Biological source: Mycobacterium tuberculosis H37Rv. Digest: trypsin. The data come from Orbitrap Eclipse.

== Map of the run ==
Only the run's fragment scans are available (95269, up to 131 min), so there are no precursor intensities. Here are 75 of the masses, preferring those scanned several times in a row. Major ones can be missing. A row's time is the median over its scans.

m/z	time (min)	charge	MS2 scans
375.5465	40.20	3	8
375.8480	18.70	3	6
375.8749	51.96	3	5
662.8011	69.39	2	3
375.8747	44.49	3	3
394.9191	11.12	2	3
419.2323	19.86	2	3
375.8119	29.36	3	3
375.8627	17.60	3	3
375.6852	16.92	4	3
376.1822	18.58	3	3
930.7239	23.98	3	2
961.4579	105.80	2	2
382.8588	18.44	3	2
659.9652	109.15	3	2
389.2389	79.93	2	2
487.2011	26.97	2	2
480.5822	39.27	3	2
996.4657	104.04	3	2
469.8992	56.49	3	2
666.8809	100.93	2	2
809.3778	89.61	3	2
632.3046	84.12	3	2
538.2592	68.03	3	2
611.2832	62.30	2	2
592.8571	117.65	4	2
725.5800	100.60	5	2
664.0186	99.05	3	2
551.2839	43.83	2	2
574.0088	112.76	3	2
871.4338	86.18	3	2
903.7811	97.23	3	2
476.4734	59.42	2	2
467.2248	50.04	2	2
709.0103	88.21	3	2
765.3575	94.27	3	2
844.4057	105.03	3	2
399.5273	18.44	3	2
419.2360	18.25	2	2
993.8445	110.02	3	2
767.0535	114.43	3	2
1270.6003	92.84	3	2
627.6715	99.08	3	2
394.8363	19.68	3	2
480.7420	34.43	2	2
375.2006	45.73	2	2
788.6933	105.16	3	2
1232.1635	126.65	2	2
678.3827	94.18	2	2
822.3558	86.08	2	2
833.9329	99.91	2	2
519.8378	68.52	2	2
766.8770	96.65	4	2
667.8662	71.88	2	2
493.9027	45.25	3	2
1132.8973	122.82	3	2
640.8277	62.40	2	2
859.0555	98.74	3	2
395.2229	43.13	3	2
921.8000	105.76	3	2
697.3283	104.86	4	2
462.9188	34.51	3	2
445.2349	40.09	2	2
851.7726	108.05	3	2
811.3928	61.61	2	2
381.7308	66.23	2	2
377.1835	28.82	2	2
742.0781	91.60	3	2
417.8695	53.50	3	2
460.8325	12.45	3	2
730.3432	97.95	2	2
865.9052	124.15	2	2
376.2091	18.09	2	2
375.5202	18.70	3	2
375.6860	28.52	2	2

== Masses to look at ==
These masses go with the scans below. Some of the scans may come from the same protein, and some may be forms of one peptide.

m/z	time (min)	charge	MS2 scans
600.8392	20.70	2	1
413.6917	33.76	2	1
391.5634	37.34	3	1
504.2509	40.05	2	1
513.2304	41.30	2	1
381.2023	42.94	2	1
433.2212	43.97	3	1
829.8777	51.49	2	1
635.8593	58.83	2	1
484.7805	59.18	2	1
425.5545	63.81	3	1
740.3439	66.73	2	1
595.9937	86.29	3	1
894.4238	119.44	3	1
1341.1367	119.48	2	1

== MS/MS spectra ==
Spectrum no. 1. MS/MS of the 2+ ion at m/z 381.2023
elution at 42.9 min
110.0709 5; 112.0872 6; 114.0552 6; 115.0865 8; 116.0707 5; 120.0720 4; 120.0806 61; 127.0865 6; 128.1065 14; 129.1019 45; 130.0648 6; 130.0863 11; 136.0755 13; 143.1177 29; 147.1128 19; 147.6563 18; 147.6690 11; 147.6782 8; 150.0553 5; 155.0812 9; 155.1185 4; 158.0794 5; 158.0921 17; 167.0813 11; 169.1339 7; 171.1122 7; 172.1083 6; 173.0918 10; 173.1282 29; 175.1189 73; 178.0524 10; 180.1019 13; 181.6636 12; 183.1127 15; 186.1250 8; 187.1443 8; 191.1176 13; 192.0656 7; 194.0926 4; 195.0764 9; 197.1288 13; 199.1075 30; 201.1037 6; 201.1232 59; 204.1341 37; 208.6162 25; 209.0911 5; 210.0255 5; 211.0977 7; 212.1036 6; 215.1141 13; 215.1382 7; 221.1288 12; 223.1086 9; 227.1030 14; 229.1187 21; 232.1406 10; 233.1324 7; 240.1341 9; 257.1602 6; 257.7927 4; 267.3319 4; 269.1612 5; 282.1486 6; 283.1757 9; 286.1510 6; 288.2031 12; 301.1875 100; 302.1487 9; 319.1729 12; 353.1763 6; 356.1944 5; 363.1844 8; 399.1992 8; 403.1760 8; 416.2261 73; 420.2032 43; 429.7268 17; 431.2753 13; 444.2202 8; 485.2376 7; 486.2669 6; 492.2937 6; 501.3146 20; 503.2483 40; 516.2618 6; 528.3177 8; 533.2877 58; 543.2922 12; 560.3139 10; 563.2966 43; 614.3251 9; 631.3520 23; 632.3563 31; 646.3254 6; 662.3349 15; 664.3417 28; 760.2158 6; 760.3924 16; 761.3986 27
Assigned peaks:
y1: 175.1189
y2: 232.1406
y3: 363.1844
y4: 420.2032
y5: 533.2877
y6: 662.3349
b2: 229.1187
y1-NH3: 158.0921
y2-NH3: 215.1141
y4-NH3: 403.1760
y5-NH3: 516.2618
a2: 201.1232
prec: 761.3986
immonium R-NH3: 112.0872
Best candidate: VEIGMGR
Confidence: confident, 99%
From: Uncharacterized oxidoreductase Rv3410c (guaB3, P9WKI5)

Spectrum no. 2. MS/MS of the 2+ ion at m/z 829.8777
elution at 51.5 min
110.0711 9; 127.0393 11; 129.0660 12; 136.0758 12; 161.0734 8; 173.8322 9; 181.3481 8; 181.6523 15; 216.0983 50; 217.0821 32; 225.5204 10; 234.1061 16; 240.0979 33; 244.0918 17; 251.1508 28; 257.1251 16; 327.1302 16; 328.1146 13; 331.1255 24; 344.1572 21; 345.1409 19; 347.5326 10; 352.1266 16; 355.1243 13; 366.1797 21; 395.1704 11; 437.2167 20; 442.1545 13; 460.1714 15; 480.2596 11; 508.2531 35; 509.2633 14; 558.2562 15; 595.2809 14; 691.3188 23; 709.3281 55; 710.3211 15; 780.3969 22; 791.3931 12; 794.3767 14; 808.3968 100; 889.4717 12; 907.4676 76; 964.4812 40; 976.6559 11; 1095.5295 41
Assigned peaks:
y2: 234.1061
b2: 251.1508
b3: 366.1797
b4: 437.2167
b5: 508.2531
b6: 595.2809
b7: 709.3281
b8: 808.3968
b9: 907.4676
b10: 964.4812
b11: 1095.5295
y2-H2O: 216.0983
y2-NH3: 217.0821
y3-H2O: 344.1572
y3-NH3: 345.1409
y4-NH3: 460.1714
b7-H2O: 691.3188
a5: 480.2596
a8: 780.3969
int. DQ: 244.0918
int. QQ: 257.1251
int. SDQ: 331.1255
int. HDAA: 395.1704
immonium H: 110.0711
Best candidate: LHDAASNVVGMSDQQS
Confidence: confident, 99%
From: Antitoxin Rv0909 (Rv0909, P9WJ07)

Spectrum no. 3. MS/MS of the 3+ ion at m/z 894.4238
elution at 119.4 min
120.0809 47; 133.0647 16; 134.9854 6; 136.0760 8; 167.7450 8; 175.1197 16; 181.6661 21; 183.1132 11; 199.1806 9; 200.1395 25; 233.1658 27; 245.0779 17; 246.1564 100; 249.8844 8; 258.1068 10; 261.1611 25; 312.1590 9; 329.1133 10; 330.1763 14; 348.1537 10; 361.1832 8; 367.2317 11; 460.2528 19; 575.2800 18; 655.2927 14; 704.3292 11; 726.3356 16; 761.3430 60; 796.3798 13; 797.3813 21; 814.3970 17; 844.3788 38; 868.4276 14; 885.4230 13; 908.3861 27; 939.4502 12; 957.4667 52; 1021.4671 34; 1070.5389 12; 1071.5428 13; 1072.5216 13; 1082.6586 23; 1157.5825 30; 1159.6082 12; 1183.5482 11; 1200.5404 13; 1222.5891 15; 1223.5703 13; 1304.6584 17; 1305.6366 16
Assigned peaks:
y1: 175.1197
y2: 246.1564
y3: 361.1832
y4: 460.2528
y5: 575.2800
y6: 704.3292
y7: 761.3430
y8: 908.3861
y9: 1021.4671
b8: 814.3970
b9: 885.4230
b12: 1200.5404
y8-CH4SO: 844.3788
y9-CH4SO: 957.4667
y11-CH4SO: 1157.5825
y12-CH4SO: 1304.6584
b3-NH3: 312.1590
b6-NH3: 655.2927
b7-NH3: 726.3356
b8-H2O: 796.3798
b10-NH3: 939.4502
a2: 200.1395
int. LF-CO: 233.1658
int. DE: 245.0779
int. DAA: 258.1068
int. LF: 261.1611
immonium F: 120.0809
Best candidate: QVTLDDAAAADELFSILM(+15.99)GEDVDAR
Confidence: confident, 99%
From: DNA gyrase subunit B (gyrB, P9WG45)

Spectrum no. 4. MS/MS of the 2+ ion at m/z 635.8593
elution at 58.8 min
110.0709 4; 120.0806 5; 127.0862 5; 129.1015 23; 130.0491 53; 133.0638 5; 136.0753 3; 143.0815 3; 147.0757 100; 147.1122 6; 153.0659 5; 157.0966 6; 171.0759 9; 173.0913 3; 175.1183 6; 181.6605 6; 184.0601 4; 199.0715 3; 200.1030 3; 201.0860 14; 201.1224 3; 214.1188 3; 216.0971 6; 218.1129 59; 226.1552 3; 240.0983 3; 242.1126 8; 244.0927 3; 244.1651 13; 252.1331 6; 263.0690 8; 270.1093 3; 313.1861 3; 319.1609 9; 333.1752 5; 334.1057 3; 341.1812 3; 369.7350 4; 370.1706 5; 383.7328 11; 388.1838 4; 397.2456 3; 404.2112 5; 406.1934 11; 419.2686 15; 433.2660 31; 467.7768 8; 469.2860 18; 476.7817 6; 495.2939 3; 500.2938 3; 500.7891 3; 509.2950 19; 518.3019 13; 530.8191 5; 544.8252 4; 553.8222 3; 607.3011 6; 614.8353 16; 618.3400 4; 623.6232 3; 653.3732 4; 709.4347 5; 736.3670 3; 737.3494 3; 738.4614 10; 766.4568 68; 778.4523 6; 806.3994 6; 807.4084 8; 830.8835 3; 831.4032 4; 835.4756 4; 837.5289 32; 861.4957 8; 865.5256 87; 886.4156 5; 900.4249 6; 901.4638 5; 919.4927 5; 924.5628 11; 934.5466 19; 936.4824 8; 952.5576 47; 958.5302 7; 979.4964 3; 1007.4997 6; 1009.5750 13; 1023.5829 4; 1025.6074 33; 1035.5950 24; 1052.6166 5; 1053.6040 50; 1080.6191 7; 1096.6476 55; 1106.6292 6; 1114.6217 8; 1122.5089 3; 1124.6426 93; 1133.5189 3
Assigned peaks:
y1: 147.0757
y2: 218.1129
y3: 319.1609
y4: 406.1934
y6: 618.3400
y9: 958.5302
y11: 1114.6217
b2: 157.0966
b3: 214.1188
b4: 313.1861
b5: 469.2860
b7: 653.3732
b8: 766.4568
b8^2: 383.7328
b9: 865.5256
b9^2: 433.2660
b10: 952.5576
b10^2: 476.7817
b11: 1053.6040
b12: 1124.6426
y1-NH3: 130.0491
y2-H2O: 200.1030
y2-NH3: 201.0860
y4-H2O: 388.1838
b10-H2O: 934.5466
b10-H2O^2: 467.7768
b11-H2O: 1035.5950
b11-H2O^2: 518.3019
b12-H2O: 1106.6292
b12-H2O^2: 553.8222
a2: 129.1015
a8: 738.4614
a9: 837.5289
a10: 924.5628
a11: 1025.6074
a12: 1096.6476
int. TA: 173.0913
int. SL: 201.1224
int. PSLV: 397.2456
Best candidate: GVGVRPSLVSTAQ
Confidence: confident, 99%
From: Uncharacterized protein Rv2386A/RVBD_2386A (Rv2386A, I6YD99)

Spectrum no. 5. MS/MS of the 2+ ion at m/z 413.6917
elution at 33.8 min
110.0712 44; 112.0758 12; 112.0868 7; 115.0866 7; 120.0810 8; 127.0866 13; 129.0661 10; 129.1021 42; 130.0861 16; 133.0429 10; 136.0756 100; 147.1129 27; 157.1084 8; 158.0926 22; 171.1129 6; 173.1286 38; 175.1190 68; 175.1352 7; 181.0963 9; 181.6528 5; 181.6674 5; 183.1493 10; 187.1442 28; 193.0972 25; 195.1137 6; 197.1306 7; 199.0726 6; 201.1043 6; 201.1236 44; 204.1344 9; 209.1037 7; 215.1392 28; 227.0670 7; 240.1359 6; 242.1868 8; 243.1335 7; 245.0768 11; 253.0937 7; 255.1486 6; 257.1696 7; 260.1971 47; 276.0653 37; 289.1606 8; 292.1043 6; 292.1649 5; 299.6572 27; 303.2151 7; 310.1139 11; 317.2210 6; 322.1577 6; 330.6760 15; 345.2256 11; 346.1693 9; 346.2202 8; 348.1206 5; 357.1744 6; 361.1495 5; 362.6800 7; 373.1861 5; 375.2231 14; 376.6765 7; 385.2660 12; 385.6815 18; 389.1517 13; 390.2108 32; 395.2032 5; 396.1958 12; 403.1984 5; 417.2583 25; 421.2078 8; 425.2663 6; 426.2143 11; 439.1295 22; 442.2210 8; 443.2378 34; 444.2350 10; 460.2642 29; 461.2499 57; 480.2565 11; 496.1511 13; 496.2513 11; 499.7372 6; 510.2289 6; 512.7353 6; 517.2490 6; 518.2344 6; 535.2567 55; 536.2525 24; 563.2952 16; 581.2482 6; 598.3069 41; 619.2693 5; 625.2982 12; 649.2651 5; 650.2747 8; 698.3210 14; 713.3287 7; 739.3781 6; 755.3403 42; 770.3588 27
Assigned peaks:
y1: 147.1129
y2: 260.1971
y3: 375.2231
y4: 535.2567
y5: 698.3210
y6: 755.3403
b2: 129.0661
y1-H2O: 129.1021
y1-NH3: 130.0861
y2-H2O: 242.1868
y4-H2O: 517.2490
int. C(+57.02)DL: 389.1517
int. YC(+57.02)D: 439.1295
int. GYC(+57.02)D: 496.1511
immonium C(cam): 133.0429
immonium Y: 136.0756
Best candidate: AGYC(+57.02)DLK
Confidence: confident, 99%
From: Uncharacterized oxidoreductase Rv3410c (guaB3, P9WKI5)
Probable co-eluting peptide: LEDIGDHATGGR [z=3] - y1 175.1190, b2 243.1335, y3 289.1606, y4 390.2108, y5 461.2499, y6 598.3069, y7 713.3287, y8 770.3588

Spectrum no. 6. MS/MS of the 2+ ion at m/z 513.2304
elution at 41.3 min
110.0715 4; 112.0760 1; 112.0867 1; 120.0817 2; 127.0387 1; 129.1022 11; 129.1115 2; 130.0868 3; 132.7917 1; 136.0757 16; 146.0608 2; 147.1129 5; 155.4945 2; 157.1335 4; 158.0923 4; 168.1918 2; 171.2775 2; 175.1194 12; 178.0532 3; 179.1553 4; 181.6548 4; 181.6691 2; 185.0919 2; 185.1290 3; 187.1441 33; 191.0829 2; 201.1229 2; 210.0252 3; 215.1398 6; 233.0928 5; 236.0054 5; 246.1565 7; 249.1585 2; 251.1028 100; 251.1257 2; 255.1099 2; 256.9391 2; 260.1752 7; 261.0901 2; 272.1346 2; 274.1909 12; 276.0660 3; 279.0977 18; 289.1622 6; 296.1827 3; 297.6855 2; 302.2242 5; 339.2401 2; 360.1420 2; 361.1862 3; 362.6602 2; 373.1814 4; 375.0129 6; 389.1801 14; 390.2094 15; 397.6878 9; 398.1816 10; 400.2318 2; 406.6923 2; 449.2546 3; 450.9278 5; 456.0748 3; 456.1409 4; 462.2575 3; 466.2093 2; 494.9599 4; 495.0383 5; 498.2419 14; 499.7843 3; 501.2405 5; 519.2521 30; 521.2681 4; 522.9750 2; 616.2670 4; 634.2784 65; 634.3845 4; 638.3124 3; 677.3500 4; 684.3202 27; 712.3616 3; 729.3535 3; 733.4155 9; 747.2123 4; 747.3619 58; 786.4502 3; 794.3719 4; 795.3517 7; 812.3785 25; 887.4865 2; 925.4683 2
Assigned peaks:
y1: 175.1194
y3: 289.1622
y4: 390.2094
y5: 519.2521
y6: 634.2784
y7: 747.3619
b2: 279.0977
y1-NH3: 158.0923
y3-NH3: 272.1346
y4-NH3: 373.1814
y5-H2O: 501.2405
y5-H2O^2: 251.1257
y6-H2O: 616.2670
y7-H2O: 729.3535
b2-H2O: 261.0901
a2: 251.1028
immonium R-NH3: 112.0867
immonium Y: 136.0757
Best candidate: DYLDETGGR
Confidence: confident, 99%
From: Uncharacterized oxidoreductase Rv3410c (guaB3, P9WKI5)

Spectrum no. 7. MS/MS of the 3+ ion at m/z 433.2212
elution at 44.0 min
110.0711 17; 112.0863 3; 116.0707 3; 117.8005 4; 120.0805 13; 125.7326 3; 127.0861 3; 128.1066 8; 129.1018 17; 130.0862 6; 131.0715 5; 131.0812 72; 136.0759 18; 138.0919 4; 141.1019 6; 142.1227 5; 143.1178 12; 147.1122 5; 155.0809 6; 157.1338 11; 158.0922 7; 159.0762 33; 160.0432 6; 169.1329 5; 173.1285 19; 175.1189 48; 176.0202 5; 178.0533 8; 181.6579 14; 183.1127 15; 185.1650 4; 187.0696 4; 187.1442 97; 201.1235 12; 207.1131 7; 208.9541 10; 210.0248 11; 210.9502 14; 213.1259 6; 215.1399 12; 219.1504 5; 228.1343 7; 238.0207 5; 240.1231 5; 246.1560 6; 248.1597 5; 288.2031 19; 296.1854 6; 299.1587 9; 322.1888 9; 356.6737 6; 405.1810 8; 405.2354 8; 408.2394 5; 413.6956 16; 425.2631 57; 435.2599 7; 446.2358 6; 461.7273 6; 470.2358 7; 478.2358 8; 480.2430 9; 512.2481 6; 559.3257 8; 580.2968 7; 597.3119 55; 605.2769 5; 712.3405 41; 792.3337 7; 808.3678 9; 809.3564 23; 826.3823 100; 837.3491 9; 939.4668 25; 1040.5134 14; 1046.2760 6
Assigned peaks:
y1: 175.1189
y2: 288.2031
y3: 425.2631
y5: 597.3119
y5^2: 299.1587
y6: 712.3405
y6^2: 356.6737
y7: 826.3823
y7^2: 413.6956
y8: 939.4668
y8^2: 470.2358
y9: 1040.5134
b2: 159.0762
y1-NH3: 158.0922
y3-NH3: 408.2394
y7-H2O: 808.3678
y7-NH3: 809.3564
y7-NH3^2: 405.1810
y8-NH3^2: 461.7273
y9-NH3^2: 512.2481
a2: 131.0812
int. VT-CO: 173.1285
int. VT-H2O: 183.1127
int. TL-CO: 187.1442
int. VT: 201.1235
int. TL: 215.1399
int. LN: 228.1343
immonium H: 110.0711
immonium R-NH3: 112.0863
Best candidate: SAVTLNDGDHIR
Confidence: confident, 99%
From: Transcriptional regulatory protein EmbR (embR, P9WGJ9)

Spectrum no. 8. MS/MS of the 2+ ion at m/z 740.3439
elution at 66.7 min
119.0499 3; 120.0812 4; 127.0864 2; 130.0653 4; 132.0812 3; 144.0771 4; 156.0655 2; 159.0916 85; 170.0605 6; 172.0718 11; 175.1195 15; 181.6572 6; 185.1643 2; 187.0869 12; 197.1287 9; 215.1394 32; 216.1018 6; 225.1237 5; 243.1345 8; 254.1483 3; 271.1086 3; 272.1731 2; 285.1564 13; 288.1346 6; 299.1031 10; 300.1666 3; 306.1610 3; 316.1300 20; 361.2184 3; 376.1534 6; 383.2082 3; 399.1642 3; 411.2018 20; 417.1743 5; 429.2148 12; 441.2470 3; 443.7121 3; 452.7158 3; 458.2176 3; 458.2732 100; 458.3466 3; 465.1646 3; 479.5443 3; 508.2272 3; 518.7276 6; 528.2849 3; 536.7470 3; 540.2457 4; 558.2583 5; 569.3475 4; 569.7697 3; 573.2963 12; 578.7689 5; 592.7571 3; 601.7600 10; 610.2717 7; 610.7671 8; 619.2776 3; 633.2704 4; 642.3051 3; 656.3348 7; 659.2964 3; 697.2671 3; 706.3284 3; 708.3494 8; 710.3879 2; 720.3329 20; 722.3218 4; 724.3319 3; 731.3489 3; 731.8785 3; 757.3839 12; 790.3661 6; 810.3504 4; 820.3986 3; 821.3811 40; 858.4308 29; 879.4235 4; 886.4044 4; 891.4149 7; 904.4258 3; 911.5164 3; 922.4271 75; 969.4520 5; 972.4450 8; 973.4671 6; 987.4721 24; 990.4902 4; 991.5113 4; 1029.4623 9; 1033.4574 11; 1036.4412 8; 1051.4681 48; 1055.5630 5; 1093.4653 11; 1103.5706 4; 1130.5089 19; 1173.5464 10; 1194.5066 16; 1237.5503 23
Assigned peaks:
y1: 175.1195
y3: 361.2184
y4: 458.2732
y5: 573.2963
y6: 720.3329
y7: 821.3811
y7^2: 411.2018
y8: 922.4271
y9: 1051.4681
y10: 1237.5503
y10^2: 619.2776
b2: 243.1345
b3: 429.2148
b4: 558.2583
b5: 659.2964
y4-NH3: 441.2470
y6-CH4SO: 656.3348
y7-CH4SO: 757.3839
y8-CH4SO: 858.4308
y8-H2O: 904.4258
y8-H2O^2: 452.7158
y9-CH4SO: 987.4721
y9-H2O: 1033.4574
y10-CH4SO: 1173.5464
y10-H2O^2: 610.2717
y10-NH3^2: 610.7671
b2-H2O: 225.1237
b4-H2O: 540.2457
a2: 215.1394
prec-H2O^2: 731.3489
int. WE-CO: 288.1346
int. WE: 316.1300
int. WET-H2O: 399.1642
int. WET: 417.1743
int. TTM(+15.99)D: 465.1646
immonium W: 159.0916
Best candidate: ELWETTM(+15.99)DPSVR
Confidence: confident, 99%
From: DNA gyrase subunit B (gyrB, P9WG45)
Probable co-eluting peptide: NGITGPELM(+15.99)DEMR [z=2] - b2 172.0718, b3 285.1564, y2 306.1610, y5 697.2671, y6 810.3504, y8 1036.4412, y9 1093.4653, y10 1194.5066

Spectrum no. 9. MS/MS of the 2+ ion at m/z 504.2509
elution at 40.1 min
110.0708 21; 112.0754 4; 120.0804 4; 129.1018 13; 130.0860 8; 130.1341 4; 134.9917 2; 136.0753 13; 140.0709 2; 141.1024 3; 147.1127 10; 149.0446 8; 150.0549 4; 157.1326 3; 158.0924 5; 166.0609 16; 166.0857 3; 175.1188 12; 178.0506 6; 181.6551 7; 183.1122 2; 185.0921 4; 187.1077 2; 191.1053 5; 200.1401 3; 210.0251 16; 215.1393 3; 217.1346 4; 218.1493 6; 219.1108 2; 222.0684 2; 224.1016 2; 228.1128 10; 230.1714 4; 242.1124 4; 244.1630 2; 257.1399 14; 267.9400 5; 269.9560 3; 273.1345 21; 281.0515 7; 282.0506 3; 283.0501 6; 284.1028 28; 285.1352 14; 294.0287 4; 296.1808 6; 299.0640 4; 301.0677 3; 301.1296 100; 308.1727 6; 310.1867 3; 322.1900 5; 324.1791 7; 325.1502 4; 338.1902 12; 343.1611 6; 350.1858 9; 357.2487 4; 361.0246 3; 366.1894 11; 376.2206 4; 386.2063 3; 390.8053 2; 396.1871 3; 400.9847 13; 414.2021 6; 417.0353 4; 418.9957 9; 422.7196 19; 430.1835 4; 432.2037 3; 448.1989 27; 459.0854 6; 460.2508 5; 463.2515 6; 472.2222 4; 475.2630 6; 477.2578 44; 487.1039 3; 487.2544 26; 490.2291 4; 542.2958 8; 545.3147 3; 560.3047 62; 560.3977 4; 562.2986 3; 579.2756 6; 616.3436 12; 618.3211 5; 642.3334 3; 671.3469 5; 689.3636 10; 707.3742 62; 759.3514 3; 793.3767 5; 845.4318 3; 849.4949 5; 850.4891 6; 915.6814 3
Assigned peaks:
y1: 147.1127
y2: 218.1493
y4: 376.2206
y5: 463.2515
y6: 560.3047
y7: 707.3742
y8^2: 422.7196
b2: 301.1296
b3: 448.1989
y1-H2O: 129.1018
y1-NH3: 130.0860
y2-H2O: 200.1401
y6-H2O: 542.2958
y7-H2O: 689.3636
y8-NH3^2: 414.2021
b3-H2O: 430.1835
a2: 273.1345
int. PS: 185.0921
int. PSG-H2O: 224.1016
int. PSG: 242.1124
int. HF-CO: 257.1399
int. HF: 285.1352
int. PSGT: 343.1611
immonium H: 110.0708
immonium F: 120.0804
immonium Y: 136.0753
Best candidate: YHFPSGTAK
Confidence: confident, 99%
From: Uncharacterized protein (Rv3819, O07804)

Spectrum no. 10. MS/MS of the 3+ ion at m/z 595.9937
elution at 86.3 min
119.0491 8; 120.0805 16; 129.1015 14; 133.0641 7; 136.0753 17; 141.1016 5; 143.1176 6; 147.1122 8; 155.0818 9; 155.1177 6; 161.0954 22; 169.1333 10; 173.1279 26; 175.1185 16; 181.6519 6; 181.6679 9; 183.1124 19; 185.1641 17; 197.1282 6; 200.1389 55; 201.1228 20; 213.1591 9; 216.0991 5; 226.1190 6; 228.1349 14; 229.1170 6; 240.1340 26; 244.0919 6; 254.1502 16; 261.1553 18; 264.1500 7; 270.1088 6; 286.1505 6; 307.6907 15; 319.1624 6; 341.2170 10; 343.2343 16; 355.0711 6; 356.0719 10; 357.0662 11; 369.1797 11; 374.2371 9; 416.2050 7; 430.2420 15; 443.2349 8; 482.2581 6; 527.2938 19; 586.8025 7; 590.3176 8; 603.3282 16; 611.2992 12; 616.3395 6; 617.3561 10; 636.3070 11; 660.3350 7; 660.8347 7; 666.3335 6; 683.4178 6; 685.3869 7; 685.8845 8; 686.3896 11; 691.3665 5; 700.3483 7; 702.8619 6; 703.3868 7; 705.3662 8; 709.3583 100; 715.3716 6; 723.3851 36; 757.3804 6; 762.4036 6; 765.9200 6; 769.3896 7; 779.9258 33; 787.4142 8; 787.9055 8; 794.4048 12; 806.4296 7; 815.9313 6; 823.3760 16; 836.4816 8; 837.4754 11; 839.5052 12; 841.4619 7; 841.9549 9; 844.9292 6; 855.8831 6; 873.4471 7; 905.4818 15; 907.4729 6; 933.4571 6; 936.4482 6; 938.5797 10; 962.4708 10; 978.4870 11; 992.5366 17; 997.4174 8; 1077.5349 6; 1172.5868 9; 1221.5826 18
Assigned peaks:
y1: 147.1122
y2: 261.1553
y3: 374.2371
y6: 703.3868
y13^2: 723.3851
y14^2: 779.9258
y15^2: 836.4816
b2: 228.1349
b3: 341.2170
y1-H2O: 129.1015
y6-H2O: 685.3869
a2: 200.1389
prec-NH3^3: 590.3176
Best candidate: NLLSQNADKVETVINK
Confidence: fairly confident, 90%
From: Antitoxin Rv0909 (Rv0909, P9WJ07)

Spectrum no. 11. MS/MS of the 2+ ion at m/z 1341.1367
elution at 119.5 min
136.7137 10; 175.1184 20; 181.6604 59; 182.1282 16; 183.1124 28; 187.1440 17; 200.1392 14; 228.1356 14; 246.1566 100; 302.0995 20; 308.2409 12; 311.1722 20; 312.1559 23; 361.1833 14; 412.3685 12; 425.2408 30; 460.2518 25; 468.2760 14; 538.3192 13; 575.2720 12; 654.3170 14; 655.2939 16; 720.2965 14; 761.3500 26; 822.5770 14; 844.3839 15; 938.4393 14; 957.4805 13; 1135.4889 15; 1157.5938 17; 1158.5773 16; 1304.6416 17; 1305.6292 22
Same neutral mass as scan 3, at another charge and at about the same time. The peaks in common include that scan's y1, y2, y3, y4, y5 and y7.
Assigned peaks:
y1: 175.1184
y2: 246.1566
y3: 361.1833
y4: 460.2518
y5: 575.2720
y7: 761.3500
b2: 228.1356
y8-CH4SO: 844.3839
y12-CH4SO: 1304.6416
b3-H2O: 311.1722
b3-NH3: 312.1559
b4-NH3: 425.2408
b6-H2O: 654.3170
b6-NH3: 655.2939
b10-H2O: 938.4393
a2: 200.1392
int. DDA: 302.0995
Best candidate: QVTLDDAAAADELFSILM(+15.99)GEDVDAR
Confidence: fairly confident, 90%
From: DNA gyrase subunit B (gyrB, P9WG45)

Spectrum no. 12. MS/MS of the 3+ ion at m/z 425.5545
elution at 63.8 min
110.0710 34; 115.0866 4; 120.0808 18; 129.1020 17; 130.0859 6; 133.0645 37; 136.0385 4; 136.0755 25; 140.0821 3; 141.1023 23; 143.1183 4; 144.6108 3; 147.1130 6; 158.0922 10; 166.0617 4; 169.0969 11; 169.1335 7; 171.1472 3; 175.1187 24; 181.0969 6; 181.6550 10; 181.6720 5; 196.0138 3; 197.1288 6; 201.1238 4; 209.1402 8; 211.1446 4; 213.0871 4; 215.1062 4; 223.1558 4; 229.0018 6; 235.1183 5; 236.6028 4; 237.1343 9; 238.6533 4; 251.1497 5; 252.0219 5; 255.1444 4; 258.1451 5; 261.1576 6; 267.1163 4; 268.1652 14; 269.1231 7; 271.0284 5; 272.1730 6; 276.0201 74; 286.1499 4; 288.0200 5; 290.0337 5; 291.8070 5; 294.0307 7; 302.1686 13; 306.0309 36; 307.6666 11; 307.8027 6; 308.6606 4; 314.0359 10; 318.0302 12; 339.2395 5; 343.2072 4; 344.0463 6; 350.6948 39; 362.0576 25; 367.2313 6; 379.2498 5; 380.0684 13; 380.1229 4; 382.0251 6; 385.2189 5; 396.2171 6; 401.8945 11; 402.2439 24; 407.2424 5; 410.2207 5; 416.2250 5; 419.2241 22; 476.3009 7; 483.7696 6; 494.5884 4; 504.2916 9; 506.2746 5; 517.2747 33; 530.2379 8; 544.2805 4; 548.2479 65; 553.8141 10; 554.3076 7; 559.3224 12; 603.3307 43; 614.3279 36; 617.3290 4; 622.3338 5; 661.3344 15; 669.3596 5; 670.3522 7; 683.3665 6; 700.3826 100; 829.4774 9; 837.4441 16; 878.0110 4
Assigned peaks:
y1: 175.1187
y3: 402.2439
y4: 517.2747
y5: 614.3279
y5^2: 307.6666
b2: 286.1499
b4: 548.2479
b5: 661.3344
y1-NH3: 158.0922
y3-NH3: 385.2189
b2-NH3: 269.1231
b4-H2O: 530.2379
immonium F: 120.0808
Best candidate: ERFDLPDQVR
Confidence: confident, 99%
From: Lysine N-acyltransferase MbtK (mbtK, P9WK15)
Probable co-eluting peptide: APAVVHPPSMLR [z=3] - b2 169.0969, y4 506.2746, y5 603.3307, y6 700.3826, y7 837.4441

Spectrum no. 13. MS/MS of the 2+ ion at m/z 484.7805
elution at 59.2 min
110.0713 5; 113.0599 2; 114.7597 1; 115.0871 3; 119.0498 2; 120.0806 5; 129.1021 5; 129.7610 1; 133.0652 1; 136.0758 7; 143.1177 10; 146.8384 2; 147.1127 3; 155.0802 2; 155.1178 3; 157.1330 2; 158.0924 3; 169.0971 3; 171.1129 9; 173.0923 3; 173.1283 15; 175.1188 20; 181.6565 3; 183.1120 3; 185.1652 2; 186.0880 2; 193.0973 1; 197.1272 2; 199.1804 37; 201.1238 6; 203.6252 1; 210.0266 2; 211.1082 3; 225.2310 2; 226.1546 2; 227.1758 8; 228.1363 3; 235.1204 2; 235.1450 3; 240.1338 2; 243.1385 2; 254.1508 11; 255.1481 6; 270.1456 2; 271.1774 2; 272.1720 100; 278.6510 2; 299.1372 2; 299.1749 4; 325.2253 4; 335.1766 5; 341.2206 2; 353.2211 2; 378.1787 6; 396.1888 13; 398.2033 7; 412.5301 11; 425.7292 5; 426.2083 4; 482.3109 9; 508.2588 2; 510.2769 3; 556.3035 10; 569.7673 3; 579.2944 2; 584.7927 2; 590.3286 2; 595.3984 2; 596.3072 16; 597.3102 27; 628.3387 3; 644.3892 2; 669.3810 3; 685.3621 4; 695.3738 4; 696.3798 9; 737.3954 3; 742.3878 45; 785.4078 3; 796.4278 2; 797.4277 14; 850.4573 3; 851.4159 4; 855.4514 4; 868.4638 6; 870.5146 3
Assigned peaks:
y1: 175.1188
y2: 272.1720
y6: 628.3387
y7: 685.3621
y8: 742.3878
b2: 227.1758
b4: 341.2206
y1-NH3: 158.0924
y2-NH3: 255.1481
y5-H2O^2: 270.1456
a2: 199.1804
int. LG-CO: 143.1177
int. LG: 171.1129
int. GGA: 186.0880
int. LGG: 228.1363
Best candidate: LLGGAGIDPR
Confidence: confident, 99%
From: Transcriptional regulatory protein EmbR (embR, P9WGJ9)

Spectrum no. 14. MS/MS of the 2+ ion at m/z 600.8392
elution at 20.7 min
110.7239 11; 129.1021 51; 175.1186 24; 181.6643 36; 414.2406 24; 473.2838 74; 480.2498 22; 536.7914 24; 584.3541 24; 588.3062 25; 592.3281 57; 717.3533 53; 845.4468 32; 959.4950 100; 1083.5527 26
Assigned peaks:
y1: 175.1186
y4: 473.2838
y5: 588.3062
y6: 717.3533
y7: 845.4468
y8: 959.4950
y8^2: 480.2498
y9^2: 536.7914
prec-NH3^2: 592.3281
Best candidate: KINKEDGIQR
Confidence: confident, 99%
From: DNA gyrase subunit B (gyrB, P9WG45)

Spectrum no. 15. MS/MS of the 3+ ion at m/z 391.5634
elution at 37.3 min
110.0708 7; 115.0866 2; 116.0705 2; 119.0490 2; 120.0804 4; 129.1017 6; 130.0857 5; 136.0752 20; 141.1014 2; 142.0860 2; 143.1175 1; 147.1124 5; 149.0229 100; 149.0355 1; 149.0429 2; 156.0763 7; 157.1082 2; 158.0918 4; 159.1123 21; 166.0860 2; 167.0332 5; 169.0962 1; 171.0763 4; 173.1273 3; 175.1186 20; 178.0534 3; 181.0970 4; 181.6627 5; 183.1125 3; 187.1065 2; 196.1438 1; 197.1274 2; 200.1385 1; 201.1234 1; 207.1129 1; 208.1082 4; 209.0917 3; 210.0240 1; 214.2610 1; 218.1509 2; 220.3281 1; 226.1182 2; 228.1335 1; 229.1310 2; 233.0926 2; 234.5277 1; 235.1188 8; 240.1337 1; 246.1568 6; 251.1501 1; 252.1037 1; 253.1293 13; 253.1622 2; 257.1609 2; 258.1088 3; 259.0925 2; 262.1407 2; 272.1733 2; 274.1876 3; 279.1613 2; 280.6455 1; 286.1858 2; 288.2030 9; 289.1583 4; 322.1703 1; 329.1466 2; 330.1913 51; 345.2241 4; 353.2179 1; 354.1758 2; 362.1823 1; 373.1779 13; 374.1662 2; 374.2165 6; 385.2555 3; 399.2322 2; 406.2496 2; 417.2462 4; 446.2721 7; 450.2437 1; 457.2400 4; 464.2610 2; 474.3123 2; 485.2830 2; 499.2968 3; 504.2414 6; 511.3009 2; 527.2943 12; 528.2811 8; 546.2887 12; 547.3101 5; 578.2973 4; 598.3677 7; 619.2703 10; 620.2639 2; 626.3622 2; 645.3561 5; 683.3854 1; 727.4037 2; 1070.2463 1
Assigned peaks:
y1: 175.1186
y2: 274.1876
y3: 345.2241
y4: 446.2721
y5: 547.3101
b3: 399.2322
b5: 527.2943
b6: 626.3622
b7: 727.4037
b9^2: 450.2437
y1-H2O: 157.1082
y1-NH3: 158.0918
y2-NH3: 257.1609
b2-NH3: 253.1622
a5: 499.2968
a6: 598.3677
Best candidate: IREAGVTTAVR
Confidence: fairly confident, 90%
From: Uncharacterized oxidoreductase Rv3410c (guaB3, P9WKI5)
Probable co-eluting peptide: AKGEAAVEEIR [z=3] - b2 200.1385, y2 288.2030, y3 417.2462, b5 457.2400, y4 546.2887, y5 645.3561

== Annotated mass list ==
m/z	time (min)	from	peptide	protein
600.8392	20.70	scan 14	KINKEDGIQR	gyrB
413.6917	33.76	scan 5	AGYC(+57.02)DLK	guaB3
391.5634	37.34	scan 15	IREAGVTTAVR	guaB3
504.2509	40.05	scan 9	YHFPSGTAK	Uncharacterized protein (O07804)
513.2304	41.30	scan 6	DYLDETGGR	guaB3
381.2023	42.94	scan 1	VEIGMGR	guaB3
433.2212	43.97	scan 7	SAVTLNDGDHIR	embR
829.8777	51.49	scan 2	LHDAASNVVGMSDQQS	Rv0909
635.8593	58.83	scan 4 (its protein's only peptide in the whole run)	GVGVRPSLVSTAQ	Rv2386A (rests on one peptide)
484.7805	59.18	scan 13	LLGGAGIDPR	embR
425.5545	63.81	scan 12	ERFDLPDQVR	mbtK
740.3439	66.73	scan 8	ELWETTM(+15.99)DPSVR	gyrB
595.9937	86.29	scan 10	NLLSQNADKVETVINK	Rv0909
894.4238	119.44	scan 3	QVTLDDAAAADELFSILM(+15.99)GEDVDAR	gyrB
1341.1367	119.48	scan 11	QVTLDDAAAADELFSILM(+15.99)GEDVDAR	gyrB

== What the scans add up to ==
- Scans 1, 5, 6 and 15: 4 peptides of Uncharacterized oxidoreductase Rv3410c (guaB3, P9WKI5). These scans cover residues 2-8, 130-140, 251-259 and 358-364 of its 375 residues.
- Scans 2 and 10: 2 peptides of Antitoxin Rv0909 (Rv0909, P9WJ07). These scans cover residues 9-24 and 44-59 of its 59 residues.
- Scans 3, 8, 11 and 14: 3 peptides of DNA gyrase subunit B (gyrB, P9WG45). These scans cover residues 600-609, 620-631 and 635-659 of its 675 residues.
- Scans 7 and 13: 2 peptides of Transcriptional regulatory protein EmbR (embR, P9WGJ9). These scans cover residues 82-91 and 359-370 of its 388 residues.